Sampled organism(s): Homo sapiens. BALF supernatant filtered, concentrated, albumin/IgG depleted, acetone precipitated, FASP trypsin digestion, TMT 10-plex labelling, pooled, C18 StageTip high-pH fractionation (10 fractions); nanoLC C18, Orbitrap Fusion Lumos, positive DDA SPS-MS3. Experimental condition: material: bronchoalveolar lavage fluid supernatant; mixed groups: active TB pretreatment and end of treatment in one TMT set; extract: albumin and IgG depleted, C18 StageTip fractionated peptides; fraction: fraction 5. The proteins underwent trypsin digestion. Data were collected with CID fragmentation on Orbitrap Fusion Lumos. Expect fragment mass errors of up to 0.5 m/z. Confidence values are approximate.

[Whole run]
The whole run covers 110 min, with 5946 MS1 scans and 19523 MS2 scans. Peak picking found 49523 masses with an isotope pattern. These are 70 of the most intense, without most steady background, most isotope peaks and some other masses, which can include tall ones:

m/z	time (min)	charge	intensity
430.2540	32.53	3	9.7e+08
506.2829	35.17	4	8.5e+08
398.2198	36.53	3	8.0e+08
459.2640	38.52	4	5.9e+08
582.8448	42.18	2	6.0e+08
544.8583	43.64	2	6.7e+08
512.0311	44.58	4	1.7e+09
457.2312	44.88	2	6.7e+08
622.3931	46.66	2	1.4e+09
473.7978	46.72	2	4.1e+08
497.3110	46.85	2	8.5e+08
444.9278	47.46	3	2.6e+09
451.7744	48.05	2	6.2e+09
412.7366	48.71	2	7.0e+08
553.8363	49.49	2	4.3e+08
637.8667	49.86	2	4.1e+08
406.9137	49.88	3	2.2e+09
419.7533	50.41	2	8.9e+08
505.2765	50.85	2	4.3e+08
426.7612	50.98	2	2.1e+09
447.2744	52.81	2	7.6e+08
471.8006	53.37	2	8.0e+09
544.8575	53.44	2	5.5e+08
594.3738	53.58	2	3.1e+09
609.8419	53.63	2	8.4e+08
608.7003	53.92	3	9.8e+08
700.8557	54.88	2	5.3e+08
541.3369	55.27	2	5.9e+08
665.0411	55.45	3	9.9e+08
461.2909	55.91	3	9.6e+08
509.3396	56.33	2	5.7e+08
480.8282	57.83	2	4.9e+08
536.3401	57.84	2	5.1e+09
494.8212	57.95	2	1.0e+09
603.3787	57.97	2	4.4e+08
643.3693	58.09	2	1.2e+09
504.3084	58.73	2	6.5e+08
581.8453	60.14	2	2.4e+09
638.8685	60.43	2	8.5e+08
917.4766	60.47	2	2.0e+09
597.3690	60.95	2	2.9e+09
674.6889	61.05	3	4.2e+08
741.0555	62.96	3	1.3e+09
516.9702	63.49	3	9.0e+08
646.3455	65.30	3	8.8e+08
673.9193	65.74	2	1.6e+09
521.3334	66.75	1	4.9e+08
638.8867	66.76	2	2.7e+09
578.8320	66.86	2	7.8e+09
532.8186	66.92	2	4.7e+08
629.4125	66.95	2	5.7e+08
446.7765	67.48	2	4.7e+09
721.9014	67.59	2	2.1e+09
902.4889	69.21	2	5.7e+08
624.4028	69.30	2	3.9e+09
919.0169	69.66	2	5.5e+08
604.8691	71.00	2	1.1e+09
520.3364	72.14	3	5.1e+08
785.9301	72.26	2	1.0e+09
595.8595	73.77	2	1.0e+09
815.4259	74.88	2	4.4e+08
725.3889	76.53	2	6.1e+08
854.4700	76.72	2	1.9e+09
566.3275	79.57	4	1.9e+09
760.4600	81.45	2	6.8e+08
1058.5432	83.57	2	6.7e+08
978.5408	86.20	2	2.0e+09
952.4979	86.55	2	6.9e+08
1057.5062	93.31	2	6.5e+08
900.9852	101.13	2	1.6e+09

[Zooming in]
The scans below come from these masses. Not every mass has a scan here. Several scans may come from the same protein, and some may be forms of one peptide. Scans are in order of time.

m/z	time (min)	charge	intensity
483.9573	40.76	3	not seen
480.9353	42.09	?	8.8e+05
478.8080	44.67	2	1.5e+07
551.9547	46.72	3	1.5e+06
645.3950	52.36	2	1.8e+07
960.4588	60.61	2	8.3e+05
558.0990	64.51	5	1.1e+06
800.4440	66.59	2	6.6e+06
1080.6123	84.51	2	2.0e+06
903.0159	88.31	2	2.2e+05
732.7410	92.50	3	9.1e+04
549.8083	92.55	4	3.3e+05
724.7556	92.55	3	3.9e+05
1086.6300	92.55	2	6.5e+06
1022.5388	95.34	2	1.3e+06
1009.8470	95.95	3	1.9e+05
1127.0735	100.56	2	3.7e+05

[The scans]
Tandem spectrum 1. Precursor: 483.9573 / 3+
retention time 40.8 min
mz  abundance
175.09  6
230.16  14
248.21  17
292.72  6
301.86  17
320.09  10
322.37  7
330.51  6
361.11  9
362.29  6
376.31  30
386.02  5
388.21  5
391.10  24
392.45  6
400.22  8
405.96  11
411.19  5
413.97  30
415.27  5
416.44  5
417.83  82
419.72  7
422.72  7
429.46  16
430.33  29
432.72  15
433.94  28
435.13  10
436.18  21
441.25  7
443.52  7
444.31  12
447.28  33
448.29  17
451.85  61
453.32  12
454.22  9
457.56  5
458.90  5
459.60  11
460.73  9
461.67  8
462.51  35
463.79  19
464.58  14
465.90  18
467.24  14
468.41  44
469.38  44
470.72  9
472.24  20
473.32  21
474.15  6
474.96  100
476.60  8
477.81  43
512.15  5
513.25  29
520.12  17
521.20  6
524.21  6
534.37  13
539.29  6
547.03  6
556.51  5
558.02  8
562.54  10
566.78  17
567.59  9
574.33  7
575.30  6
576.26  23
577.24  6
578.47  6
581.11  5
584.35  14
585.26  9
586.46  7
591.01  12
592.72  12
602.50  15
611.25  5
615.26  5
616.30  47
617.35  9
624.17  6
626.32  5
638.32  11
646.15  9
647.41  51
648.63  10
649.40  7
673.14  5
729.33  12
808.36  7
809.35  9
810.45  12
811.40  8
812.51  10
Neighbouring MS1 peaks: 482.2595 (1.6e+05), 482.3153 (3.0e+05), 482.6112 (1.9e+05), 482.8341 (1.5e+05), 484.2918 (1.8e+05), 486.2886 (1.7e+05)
Interpreted peaks:
ion	m/z
y1 +K[+229.1629]	376.31
y2 +H	513.25
y3 +A	584.35
y4(2+) +H	361.11
y5(2+) +L	417.83
y6(2+) +D	474.96
b4	616.30
b5 +L	729.33
b6(2+) +H	433.94
a3	473.32
parent-18(3+)	477.81
b4+i	617.35
Candidate: [+229.1629]-ALSDLHAHK[+229.1629] (confident, 99%)

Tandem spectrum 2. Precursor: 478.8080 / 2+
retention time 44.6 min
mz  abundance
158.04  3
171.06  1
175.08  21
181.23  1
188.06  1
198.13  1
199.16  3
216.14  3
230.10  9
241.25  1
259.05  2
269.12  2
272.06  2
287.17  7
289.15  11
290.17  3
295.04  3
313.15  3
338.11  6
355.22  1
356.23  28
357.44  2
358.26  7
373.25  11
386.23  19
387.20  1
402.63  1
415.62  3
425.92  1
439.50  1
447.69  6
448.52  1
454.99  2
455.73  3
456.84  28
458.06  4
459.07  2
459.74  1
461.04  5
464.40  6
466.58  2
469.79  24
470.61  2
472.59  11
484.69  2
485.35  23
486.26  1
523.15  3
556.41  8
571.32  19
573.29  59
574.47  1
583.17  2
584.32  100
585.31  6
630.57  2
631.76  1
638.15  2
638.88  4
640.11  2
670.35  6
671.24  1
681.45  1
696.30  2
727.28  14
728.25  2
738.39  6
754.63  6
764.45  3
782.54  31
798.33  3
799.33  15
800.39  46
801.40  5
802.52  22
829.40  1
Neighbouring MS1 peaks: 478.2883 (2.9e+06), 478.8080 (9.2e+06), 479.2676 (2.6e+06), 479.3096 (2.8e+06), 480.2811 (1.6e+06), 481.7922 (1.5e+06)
Interpreted peaks:
ion	m/z
y1 +R	175.08
y3 +PT	373.25
y5 +VV	571.32
y6 +V	670.35
b1 +[+229.1629]-G	287.17
b2 +V	386.23
b3 +V	485.35
b4 +V	584.32
b6 +PT	782.54
y1-17	158.04
y3-17	356.23
b6-18	764.45
a2	358.26
a4	556.41
parent-18(2+)	469.79
b2+i	387.20
b3+i	486.26
b4+i	585.31
y6+i	671.24
Candidate: [+229.1629]-GVVVPTR (confident, 99%)

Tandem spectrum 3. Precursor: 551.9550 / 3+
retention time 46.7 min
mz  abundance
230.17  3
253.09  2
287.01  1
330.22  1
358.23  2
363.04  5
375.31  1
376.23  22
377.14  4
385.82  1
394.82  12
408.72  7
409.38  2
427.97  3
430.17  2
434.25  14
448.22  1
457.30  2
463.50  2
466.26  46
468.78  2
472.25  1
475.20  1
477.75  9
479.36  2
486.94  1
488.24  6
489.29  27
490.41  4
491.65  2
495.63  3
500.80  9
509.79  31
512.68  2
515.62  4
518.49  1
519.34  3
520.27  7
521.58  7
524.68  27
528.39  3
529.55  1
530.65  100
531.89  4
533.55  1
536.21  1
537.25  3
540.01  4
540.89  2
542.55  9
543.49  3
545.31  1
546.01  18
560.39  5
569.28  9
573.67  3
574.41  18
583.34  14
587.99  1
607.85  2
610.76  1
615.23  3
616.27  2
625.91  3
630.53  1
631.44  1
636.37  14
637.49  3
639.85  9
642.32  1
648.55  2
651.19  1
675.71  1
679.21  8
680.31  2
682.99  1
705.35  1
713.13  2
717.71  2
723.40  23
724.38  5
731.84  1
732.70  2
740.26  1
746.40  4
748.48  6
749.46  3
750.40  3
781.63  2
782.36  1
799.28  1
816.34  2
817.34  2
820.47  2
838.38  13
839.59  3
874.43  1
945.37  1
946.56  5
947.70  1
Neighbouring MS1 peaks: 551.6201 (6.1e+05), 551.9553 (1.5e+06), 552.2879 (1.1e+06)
Interpreted peaks:
ion	m/z
y1 +K[+229.1629]	376.23
y2 +L	489.29
y3 +F	636.37
y4 +S	723.40
y5 +D	838.38
y6(2+) +H	488.24
b3 +[+229.1629]-AM[+15.9949]A	519.34
b4 +C[+57.0215]	679.21
b5(2+) +H	408.72
b6(2+) +D	466.26
b7(2+) +S	509.79
b8(2+) +F	583.34
b9(2+) +L	639.85
b7-18(2+)	500.80
b8-18(2+)	574.41
parent-18(3+)	546.01
y1+i	377.14
y2+i	490.41
y3+i	637.49
b4+i	680.31
y4+i	724.38
Candidate: [+229.1629]-AM[+15.9949]AC[+57.0215]HDSFLK[+229.1629] (confident, 99%)

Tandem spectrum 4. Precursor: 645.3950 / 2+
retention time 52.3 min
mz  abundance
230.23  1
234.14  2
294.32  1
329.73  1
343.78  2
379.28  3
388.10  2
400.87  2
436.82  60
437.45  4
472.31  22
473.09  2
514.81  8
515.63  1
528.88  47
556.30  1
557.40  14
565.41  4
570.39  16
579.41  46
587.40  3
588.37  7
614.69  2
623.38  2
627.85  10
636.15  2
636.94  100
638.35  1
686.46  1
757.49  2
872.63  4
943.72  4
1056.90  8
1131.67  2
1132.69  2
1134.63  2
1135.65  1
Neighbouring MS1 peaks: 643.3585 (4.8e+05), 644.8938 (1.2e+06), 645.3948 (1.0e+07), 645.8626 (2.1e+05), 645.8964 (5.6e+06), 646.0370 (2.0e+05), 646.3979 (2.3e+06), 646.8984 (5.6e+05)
Interpreted peaks:
ion	m/z
y2 +TN	234.14
b4	872.63
b4(2+)	436.82
b5 +A	943.72
b5(2+)	472.31
b6 +L	1056.90
b6(2+)	528.88
b7(2+) +T	579.41
b7-18(2+)	570.39
Candidate: [+229.1629]-K[+229.1629]VADALTN (confident, 99%)

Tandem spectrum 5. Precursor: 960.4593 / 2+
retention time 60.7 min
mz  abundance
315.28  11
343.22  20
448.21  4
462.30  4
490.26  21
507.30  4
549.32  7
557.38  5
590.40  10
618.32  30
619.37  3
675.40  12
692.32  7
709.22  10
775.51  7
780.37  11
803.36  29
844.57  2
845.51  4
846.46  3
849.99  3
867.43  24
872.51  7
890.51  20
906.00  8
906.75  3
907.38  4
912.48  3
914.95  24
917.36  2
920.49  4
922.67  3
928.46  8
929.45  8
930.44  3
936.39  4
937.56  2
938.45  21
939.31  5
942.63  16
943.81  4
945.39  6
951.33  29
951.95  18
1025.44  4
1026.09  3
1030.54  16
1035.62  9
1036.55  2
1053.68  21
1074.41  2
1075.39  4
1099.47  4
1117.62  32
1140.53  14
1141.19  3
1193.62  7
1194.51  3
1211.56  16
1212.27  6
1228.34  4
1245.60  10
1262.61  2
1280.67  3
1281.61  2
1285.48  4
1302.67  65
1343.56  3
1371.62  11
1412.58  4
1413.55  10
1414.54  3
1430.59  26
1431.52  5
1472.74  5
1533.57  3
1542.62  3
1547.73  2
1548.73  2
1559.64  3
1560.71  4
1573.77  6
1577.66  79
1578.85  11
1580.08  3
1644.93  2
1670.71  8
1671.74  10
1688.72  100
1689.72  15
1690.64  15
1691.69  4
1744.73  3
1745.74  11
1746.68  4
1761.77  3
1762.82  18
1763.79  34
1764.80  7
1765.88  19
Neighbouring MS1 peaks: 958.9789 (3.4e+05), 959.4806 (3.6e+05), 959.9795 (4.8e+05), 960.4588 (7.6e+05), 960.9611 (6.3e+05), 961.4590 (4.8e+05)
Interpreted peaks:
ion	m/z
y4	448.21
y5 +T	549.32
y6 +C[+57.0215]	709.22
y7 +A	780.37
y8 +S	867.43
y9 +Y	1030.54
y10 +S	1117.62
y11 +Q	1245.60
y12 +G	1302.67
y13 +Q	1430.59
y14 +F	1577.66
b1 +[+229.1629]-I	343.22
b2 +F	490.26
b3 +Q	618.32
b4 +G	675.40
b5 +Q	803.36
b6 +S	890.51
b7 +Y	1053.68
b8 +S	1140.53
b9 +A	1211.56
b10 +C[+57.0215]	1371.62
b11 +T	1472.74
b12 +T	1573.77
b13 +D	1688.72
b14 +G	1745.74
y6-17	692.32
y10-18	1099.47
y12-17	1285.48
y13-18	1412.58
y13-17	1413.55
y14-18	1559.64
y14-17	1560.71
b6-18	872.51
b7-18	1035.62
b9-18	1193.62
b13-18	1670.71
b13-17	1671.74
a1	315.28
a2	462.30
a3	590.40
a5	775.51
parent-18(2+)	951.33
b3+i	619.37
y13-17+i	1414.54
y13+i	1431.52
y14+i	1578.85
b13+i	1689.72
b14+i	1746.68
Candidate: [+229.1629]-IFQGQSYSAC[+57.0215]TTDGR (confident, 99%)

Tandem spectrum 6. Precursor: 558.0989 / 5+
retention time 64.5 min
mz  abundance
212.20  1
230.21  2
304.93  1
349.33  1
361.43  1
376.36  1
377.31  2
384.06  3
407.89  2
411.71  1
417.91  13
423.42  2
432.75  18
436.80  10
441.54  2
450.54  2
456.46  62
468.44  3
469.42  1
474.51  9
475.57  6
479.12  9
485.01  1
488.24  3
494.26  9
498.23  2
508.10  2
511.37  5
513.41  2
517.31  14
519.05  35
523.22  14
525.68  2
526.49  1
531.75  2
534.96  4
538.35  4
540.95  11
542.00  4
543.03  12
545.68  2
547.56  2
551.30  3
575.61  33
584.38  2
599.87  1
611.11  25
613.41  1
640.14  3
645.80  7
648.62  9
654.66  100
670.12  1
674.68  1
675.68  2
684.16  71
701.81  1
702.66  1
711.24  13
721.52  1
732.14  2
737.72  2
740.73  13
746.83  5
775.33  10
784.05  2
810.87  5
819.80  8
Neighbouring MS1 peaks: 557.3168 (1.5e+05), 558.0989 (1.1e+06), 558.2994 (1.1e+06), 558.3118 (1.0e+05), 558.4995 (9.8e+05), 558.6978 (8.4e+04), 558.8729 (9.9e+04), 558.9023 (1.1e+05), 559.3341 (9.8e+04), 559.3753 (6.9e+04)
Interpreted peaks:
ion	m/z
y5(2+)	417.91
y7(2+) +SD	519.05
y8(2+) +L	575.61
y9(2+) +A	611.11
y10(2+) +S	654.66
y11(2+) +L	711.24
y11(3+)	474.51
b8(2+)	543.03
b10(2+) +PN	648.62
b11(2+) +A	684.16
b12(2+) +L	740.73
b13(2+) +S	784.05
b13-18(2+) or b13-17(2+)	775.33
Candidate: [+229.1629]-AVAHVDDM[+15.9949]PNALSALSDLHAHK[+229.1629] (confident, 98%)

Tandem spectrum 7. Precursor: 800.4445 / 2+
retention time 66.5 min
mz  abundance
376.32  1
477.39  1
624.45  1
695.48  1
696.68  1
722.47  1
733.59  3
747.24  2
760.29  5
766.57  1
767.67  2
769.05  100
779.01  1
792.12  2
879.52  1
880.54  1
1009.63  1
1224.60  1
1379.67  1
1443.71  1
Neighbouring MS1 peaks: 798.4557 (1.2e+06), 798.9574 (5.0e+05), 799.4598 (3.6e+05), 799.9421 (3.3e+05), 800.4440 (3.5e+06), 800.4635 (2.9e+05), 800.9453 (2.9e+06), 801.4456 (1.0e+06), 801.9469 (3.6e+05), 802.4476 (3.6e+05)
Interpreted peaks:
ion	m/z
y1 +K[+229.1629]	376.32
y2 +T	477.39
y3 +F	624.45
y4 +A	695.48
Candidate: [+229.1629]-M[+15.9949]NTELAAFTK[+229.1629] (fairly confident, 90%)

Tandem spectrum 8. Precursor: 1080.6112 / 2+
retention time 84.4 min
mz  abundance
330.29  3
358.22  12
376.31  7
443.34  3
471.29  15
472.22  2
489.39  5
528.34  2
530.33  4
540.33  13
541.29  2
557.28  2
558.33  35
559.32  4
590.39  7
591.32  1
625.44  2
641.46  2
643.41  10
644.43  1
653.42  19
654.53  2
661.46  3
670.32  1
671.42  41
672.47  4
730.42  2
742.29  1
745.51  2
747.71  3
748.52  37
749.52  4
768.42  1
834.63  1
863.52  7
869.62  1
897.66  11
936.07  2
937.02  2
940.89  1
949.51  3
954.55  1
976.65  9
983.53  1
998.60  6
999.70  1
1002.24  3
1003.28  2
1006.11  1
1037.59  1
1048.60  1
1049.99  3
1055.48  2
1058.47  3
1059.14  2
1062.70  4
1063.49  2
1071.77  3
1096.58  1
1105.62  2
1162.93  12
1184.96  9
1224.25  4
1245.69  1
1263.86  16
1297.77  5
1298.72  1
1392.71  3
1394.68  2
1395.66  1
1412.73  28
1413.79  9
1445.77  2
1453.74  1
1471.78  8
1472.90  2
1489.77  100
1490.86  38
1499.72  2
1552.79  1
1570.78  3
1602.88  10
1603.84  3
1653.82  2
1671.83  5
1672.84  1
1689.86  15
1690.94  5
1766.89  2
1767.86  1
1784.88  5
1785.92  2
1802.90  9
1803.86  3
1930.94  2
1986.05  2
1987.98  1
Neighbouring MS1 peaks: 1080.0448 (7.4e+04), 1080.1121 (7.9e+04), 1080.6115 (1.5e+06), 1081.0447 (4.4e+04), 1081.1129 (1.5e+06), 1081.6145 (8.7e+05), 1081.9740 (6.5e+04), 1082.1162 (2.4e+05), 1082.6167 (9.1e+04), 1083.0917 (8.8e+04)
Interpreted peaks:
ion	m/z
y1 +K[+229.1629]	376.31
y2 +L	489.39
y3 +T	590.39
y4 +A	661.46
y5 +S	748.52
y6 +D	863.52
y7 +L	976.65
y10 +TGE	1263.86
y11 +E	1392.71
y12 +P	1489.77
y13 +L	1602.88
y14 +S	1689.86
y15 +L	1802.90
b1 +[+229.1629]-Q	358.22
b2 +L	471.29
b3 +S	558.33
b4 +L	671.42
b6 +PE	897.66
b7 +T	998.60
b10 +GEL	1297.77
b11 +D	1412.73
b13 +SA	1570.78
b14 +T	1671.83
b15 +L	1784.88
y5-18	730.42
b3-18	540.33
b4-18	653.42
b15-18	1766.89
a1	330.29
a2	443.34
a3	530.33
a4 or y4-18	643.41
y12-18 or a12	1471.78
parent-18(2+)	1071.77
b2+i	472.22
b3+i	559.32
y3+i	591.32
b4+i	672.47
y5+i	749.52
b7+i	999.70
b10+i	1298.72
b11+i	1413.79
y12+i	1490.86
y13+i	1603.84
y14+i	1690.94
y15+i	1803.86
Candidate: [+229.1629]-QLSLPETGELDSATLK[+229.1629] (confident, 99%)

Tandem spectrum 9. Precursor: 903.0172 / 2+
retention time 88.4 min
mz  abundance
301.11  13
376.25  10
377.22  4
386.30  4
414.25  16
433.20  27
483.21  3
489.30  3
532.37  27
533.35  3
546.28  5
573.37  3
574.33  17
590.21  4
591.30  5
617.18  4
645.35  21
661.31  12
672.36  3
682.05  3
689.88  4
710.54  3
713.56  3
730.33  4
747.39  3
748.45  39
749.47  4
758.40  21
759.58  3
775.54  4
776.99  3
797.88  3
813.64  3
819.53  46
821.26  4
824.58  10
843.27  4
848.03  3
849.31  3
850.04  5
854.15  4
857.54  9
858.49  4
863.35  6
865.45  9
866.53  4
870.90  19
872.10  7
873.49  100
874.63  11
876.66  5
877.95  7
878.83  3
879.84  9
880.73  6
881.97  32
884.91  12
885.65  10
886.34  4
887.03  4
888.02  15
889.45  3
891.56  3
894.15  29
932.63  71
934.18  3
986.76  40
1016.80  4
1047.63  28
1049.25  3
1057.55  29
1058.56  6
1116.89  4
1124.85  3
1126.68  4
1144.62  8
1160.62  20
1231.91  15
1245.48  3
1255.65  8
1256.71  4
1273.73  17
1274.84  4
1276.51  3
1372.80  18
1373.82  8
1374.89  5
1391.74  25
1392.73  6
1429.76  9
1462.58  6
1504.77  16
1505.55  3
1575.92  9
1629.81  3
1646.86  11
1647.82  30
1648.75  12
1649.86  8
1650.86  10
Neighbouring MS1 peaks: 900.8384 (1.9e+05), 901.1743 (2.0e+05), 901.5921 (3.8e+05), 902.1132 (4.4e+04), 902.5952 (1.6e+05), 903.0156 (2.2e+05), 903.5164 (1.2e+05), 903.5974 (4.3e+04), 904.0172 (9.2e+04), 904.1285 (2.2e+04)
Interpreted peaks:
ion	m/z
y1 +K[+229.1629]	376.25
y2 +G	433.20
y3 +V	532.37
y4 +E	661.31
y5 +S	748.45
y6 +A	819.53
y7 +L	932.63
y8 +D	1047.63
y9 +L	1160.62
y10 +A	1231.91
y11 +C[+57.0215]	1391.74
y12 +I	1504.77
b1 +[+229.1629]-A	301.11
b2 +I	414.25
b3 +C[+57.0215]	574.33
b4 +A	645.35
b5 +L	758.40
b6 +D	873.49
b8 +LA	1057.55
b9 +S	1144.62
b10 +E	1273.73
b11 +V	1372.80
b12 +G	1429.76
b9-18	1126.68
b10-18	1255.65
a2	386.30
a3	546.28
parent-18(2+)	894.15
y3+i	533.35
y5+i	749.47
b5+i	759.58
b6+i	874.63
b8+i	1058.56
b10-18+i	1256.71
b10+i	1274.84
y11+i	1392.73
Candidate: [+229.1629]-AIC[+57.0215]ALDLASEVGK[+229.1629] (confident, 99%)

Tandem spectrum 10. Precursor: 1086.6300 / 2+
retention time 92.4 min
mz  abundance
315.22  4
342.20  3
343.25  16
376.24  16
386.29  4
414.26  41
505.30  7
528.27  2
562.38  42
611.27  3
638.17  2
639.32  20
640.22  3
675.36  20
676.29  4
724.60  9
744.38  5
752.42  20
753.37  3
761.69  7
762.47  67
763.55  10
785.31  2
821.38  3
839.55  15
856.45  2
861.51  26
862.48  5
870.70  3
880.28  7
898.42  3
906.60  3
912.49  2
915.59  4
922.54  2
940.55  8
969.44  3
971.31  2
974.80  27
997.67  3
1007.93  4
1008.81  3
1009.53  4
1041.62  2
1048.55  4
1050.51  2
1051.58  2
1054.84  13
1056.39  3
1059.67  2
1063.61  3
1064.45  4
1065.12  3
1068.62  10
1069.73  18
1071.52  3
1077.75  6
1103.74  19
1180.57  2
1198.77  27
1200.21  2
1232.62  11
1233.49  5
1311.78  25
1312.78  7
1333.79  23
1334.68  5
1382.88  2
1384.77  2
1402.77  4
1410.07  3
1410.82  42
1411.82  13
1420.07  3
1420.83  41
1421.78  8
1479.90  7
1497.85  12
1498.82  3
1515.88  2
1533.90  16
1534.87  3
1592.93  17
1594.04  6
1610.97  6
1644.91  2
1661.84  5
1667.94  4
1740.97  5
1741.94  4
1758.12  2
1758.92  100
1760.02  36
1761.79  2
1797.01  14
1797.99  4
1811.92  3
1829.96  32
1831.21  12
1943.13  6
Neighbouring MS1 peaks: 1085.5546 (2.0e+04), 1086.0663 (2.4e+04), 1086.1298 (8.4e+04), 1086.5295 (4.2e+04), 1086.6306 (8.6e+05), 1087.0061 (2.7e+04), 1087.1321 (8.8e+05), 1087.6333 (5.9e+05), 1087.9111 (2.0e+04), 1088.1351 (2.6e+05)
Interpreted peaks:
ion	m/z
y1 +K[+229.1629]	376.24
y2 +E	505.30
y3 +G	562.38
y4 +L	675.36
y5 +S	762.47
y6 +V	861.51
y7 +L	974.80
y8 +E	1103.74
y9 +E	1232.62
y10 +T	1333.79
y11 +S	1420.83
y12 +L	1533.90
y13 +Q	1661.84
y14 +P	1758.92
y15 +A	1829.96
y15(2+)	915.59
b1 +[+229.1629]-I	343.25
b2 +A	414.26
b4 +PQ	639.32
b5 +L	752.42
b6 +S	839.55
b7 +T	940.55
b8 +E	1069.73
b9 +E	1198.77
b10 +L	1311.78
b11 +V	1410.82
b12 +S	1497.85
b13 +L	1610.97
b14 +G	1667.94
b15 +E	1797.01
y5-18	744.38
y11-18	1402.77
y12-18	1515.88
y13-17	1644.91
y14-18	1740.97
y15-18	1811.92
b7-18	922.54
b8-18	1051.58
b9-18	1180.57
b12-18	1479.90
b13-18	1592.93
a1	315.22
a2	386.29
a5	724.60
a8	1041.62
a11	1382.88
parent-18(2+)	1077.75
b4+i	640.22
y4+i	676.29
b5+i	753.37
y5+i	763.55
y6+i	862.48
y9+i	1233.49
b10+i	1312.78
y10+i	1334.68
b11+i	1411.82
y11+i	1421.78
b12+i	1498.82
y12+i	1534.87
y14+i	1760.02
b15+i	1797.99
Candidate: [+229.1629]-IAPQLSTEELVSLGEK[+229.1629] (confident, 99%)

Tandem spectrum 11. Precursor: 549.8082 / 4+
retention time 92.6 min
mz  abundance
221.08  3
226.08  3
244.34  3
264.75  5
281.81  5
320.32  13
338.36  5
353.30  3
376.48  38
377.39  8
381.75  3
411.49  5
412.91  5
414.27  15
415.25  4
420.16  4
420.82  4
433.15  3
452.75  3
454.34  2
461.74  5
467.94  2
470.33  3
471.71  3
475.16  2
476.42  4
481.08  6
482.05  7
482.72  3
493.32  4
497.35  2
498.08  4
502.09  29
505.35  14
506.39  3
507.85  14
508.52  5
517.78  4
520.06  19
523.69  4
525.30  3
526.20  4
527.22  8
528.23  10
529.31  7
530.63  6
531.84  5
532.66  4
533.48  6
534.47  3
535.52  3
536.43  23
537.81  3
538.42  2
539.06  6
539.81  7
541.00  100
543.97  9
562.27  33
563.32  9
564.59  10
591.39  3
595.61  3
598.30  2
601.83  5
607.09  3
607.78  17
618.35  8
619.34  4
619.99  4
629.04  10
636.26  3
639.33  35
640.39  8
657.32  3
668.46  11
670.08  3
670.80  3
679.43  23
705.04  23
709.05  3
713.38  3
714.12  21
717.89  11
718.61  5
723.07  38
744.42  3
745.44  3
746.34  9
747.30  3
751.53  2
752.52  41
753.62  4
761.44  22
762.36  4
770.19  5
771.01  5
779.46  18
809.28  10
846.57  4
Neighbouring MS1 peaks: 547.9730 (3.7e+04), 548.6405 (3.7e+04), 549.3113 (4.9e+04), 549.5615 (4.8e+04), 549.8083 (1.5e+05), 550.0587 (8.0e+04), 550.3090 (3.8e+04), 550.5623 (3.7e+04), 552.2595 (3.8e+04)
Against scan 10, the neutral mass is about 23.96 Da heavier. Recurring here: scan 10's b2, b4, b5, y1, y2 and y3.
Interpreted peaks:
ion	m/z
y1 +K[+229.1629]	376.48
y2 +E	505.35
y3 +G	562.27
y8(2+)	564.59
y9(2+) +E	629.04
y10(2+) +T	679.43
y11(2+) +S	723.07
y12(2+) +L	779.46
b2 +[+229.1629]-IA	414.27
b4 +PQ	639.33
b5 +L	752.52
b10(2+)	668.46
b11(2+) +V	717.89
b12(2+) +S	761.44
y1+i	377.39
b2+i	415.25
y2+i	506.39
y3+i	563.32
b4+i	640.39
b5+i	753.62
Candidate: [+229.1629]-IAPQLSTEELVSLGEK[+229.1629] + an aluminium ion in place of three protons (+23.958 Da) (site open) (fairly confident, 90%)

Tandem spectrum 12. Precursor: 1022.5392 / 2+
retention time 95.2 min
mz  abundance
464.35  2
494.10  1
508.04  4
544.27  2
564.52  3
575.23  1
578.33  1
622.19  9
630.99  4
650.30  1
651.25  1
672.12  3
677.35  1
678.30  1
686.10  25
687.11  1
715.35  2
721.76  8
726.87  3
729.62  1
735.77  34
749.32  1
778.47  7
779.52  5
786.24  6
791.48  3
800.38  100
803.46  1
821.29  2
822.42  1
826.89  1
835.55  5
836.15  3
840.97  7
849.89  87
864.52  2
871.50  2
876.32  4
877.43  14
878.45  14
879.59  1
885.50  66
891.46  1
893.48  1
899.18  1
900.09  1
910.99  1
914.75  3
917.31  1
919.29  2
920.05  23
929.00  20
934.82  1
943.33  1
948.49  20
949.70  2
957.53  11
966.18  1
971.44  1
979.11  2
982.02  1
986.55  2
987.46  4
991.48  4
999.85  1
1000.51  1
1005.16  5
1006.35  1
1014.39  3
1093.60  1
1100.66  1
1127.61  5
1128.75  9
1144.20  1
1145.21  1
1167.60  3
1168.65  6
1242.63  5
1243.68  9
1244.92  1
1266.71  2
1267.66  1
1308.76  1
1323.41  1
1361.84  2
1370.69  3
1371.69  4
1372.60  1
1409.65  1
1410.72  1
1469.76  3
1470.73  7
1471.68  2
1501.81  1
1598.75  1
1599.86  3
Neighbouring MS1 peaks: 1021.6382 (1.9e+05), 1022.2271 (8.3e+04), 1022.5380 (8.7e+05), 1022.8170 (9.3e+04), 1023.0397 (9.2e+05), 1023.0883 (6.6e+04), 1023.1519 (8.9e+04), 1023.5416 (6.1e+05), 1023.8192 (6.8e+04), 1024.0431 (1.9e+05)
Interpreted peaks:
ion	m/z
y11	1167.60
y12 +V	1266.71
b2 +[+229.1629]-AY	464.35
b4 +WQ	778.47
b5 +V	877.43
b6 +H	1014.39
b7 +L	1127.61
b8 +D	1242.63
b9 +Q	1370.69
b9(2+)	686.10
b10 +V	1469.76
b10(2+)	735.77
b11(2+) +E	800.38
b12(2+) +V	849.89
a3 or b8(2+)	622.19
b15-17(2+) or b15-18(2+)	948.49
b4+i	779.52
y12+i	1267.66
Candidate: [+229.1629]-AYWQVHLDQVEVASGL (confident, 99%)

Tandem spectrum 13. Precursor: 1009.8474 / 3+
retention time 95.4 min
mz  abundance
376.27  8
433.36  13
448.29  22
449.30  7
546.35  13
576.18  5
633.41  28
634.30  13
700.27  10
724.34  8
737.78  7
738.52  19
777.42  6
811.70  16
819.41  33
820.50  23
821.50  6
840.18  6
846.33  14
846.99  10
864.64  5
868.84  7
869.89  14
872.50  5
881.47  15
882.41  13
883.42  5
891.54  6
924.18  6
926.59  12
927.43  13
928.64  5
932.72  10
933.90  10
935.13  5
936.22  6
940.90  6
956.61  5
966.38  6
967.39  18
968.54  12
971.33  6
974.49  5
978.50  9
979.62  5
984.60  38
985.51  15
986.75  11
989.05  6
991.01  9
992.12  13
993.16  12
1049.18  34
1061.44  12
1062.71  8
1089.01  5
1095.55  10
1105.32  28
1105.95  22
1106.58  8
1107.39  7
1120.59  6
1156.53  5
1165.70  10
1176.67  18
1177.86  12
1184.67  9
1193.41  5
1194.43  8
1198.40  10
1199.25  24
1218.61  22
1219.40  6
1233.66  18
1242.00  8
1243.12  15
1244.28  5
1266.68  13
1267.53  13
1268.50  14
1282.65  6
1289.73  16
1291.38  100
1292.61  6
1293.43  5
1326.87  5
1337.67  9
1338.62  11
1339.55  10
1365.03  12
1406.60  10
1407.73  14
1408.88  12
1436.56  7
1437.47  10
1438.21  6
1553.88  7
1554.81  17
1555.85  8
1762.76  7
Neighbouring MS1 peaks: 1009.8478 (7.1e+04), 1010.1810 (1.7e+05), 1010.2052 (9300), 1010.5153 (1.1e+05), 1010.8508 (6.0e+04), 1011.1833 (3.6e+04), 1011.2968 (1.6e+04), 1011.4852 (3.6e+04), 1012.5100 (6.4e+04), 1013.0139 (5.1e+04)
Interpreted peaks:
ion	m/z
y1 +K[+229.1629]	376.27
y2 +G	433.36
y3 +L	546.35
y4 +S	633.41
y5 +W	819.41
y6 +L	932.72
y8 +DE	1176.67
y10 +DD	1406.60
y11 +F	1553.88
y12(2+) +H	846.33
y13(2+) +A	881.47
y15(2+) +GD	967.39
b2 +[+229.1629]-AF	448.29
b11	1266.68
b12 +A	1337.67
b14(2+) +HF	811.70
b15(2+) +D	868.84
b16(2+) +D	926.59
b19(2+) +DEL	1105.32
b20(2+) +W	1198.40
b23(2+) +SLG	1326.87
y13-18(2+)	872.50
y20-18(2+)	1184.67
b2+i	449.30
y4+i	634.30
y8+i	1177.86
Candidate: [+229.1629]-AFPPGPGIQGDAHFDDDELWSLGK[+229.1629] (confident, 99%)

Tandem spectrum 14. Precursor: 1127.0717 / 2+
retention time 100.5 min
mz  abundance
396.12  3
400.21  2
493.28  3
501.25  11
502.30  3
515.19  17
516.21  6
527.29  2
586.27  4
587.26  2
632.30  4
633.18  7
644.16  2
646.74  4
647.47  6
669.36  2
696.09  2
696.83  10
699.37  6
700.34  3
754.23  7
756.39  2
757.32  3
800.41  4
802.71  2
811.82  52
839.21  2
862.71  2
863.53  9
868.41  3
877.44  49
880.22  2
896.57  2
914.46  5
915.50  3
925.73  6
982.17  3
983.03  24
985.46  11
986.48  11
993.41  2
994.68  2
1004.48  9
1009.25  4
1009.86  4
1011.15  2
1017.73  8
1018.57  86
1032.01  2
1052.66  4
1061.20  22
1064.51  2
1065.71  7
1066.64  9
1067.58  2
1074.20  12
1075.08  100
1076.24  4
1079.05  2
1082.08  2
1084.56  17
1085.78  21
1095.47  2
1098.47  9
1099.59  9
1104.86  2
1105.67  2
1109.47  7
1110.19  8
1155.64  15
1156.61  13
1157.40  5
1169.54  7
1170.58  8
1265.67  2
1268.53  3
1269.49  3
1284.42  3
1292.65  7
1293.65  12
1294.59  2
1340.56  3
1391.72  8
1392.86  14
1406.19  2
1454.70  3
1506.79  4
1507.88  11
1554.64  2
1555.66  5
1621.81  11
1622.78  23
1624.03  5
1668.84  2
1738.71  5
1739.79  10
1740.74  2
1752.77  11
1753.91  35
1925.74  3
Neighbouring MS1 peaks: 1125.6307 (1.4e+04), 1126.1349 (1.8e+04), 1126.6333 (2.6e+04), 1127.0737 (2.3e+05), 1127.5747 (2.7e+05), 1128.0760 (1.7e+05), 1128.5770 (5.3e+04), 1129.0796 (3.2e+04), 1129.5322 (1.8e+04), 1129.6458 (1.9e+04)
Interpreted peaks:
ion	m/z
y5	501.25
y6 +M	632.30
y10	1098.47
y11 +A	1169.54
y12 +V	1268.53
y15 +TNA	1554.64
y17 +AL	1738.71
b2 +[+229.1629]-VA	400.21
b3 +D	515.19
b4 +A	586.27
b5 +L	699.37
b6 +T	800.41
b7 +N	914.46
b8 +A	985.46
b9 +V	1084.56
b10 +A	1155.64
b11 +H	1292.65
b12 +V	1391.72
b12(2+)	696.83
b13 +D	1506.79
b14 +D	1621.81
b14(2+)	811.82
b15 +M	1752.77
b9-18	1066.64
y5+i	502.30
b3+i	516.21
b5+i	700.34
b7+i	915.50
b10+i	1156.61
Candidate: [+229.1629]-VADALTNAVAHVDDMPNALS (confident, 99%)

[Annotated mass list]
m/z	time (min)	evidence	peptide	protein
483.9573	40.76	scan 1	[+229.1629]-ALSDLHAHK[+229.1629]	HBA1 (or a close relative)
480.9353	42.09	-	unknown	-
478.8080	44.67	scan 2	[+229.1629]-GVVVPTR	MMP9
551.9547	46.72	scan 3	[+229.1629]-AM[+15.9949]AC[+57.0215]HDSFLK[+229.1629]	S100A11
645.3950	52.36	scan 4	[+229.1629]-K[+229.1629]VADALTN	HBA1 (or a close relative)
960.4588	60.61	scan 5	[+229.1629]-IFQGQSYSAC[+57.0215]TTDGR	MMP9
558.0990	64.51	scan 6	[+229.1629]-AVAHVDDM[+15.9949]PNALSALSDLHAHK[+229.1629]	HBA1 (or a close relative)
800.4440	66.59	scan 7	[+229.1629]-M[+15.9949]NTELAAFTK[+229.1629]	S100A11
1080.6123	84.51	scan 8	[+229.1629]-QLSLPETGELDSATLK[+229.1629]	MMP9
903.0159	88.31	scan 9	[+229.1629]-AIC[+57.0215]ALDLASEVGK[+229.1629]	WDR54
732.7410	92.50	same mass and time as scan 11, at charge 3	[+229.1629]-IAPQLSTEELVSLGEK[+229.1629] with an aluminium ion in place of three protons (+23.958 Da); the site is not settled	AFM
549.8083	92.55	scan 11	[+229.1629]-IAPQLSTEELVSLGEK[+229.1629] with an aluminium ion in place of three protons (+23.958 Da) (unlocalised)	AFM
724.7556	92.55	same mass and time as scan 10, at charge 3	[+229.1629]-IAPQLSTEELVSLGEK[+229.1629]	AFM
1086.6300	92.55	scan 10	[+229.1629]-IAPQLSTEELVSLGEK[+229.1629]	AFM
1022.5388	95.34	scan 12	[+229.1629]-AYWQVHLDQVEVASGL	CTSD
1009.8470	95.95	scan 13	[+229.1629]-AFPPGPGIQGDAHFDDDELWSLGK[+229.1629]	MMP9
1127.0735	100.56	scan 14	[+229.1629]-VADALTNAVAHVDDMPNALS	HBA1 (or a close relative)

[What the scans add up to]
- Scans 1, 4, 6 and 14: 4 peptides of Hemoglobin subunit alpha (HBA1, P69905). These scans cover residues 62-91 of its 142 residues.
- Scans 2, 5, 8 and 13: 4 peptides of Matrix metalloproteinase-9 (MMP9, P14780). These scans cover residues 77-92, 191-221 and 293-307 of its 707 residues.
- Scans 3 and 7: 2 peptides of Protein S100-A11 (S100A11, P31949). These scans cover residues 43-52 and 88-97 of its 105 residues.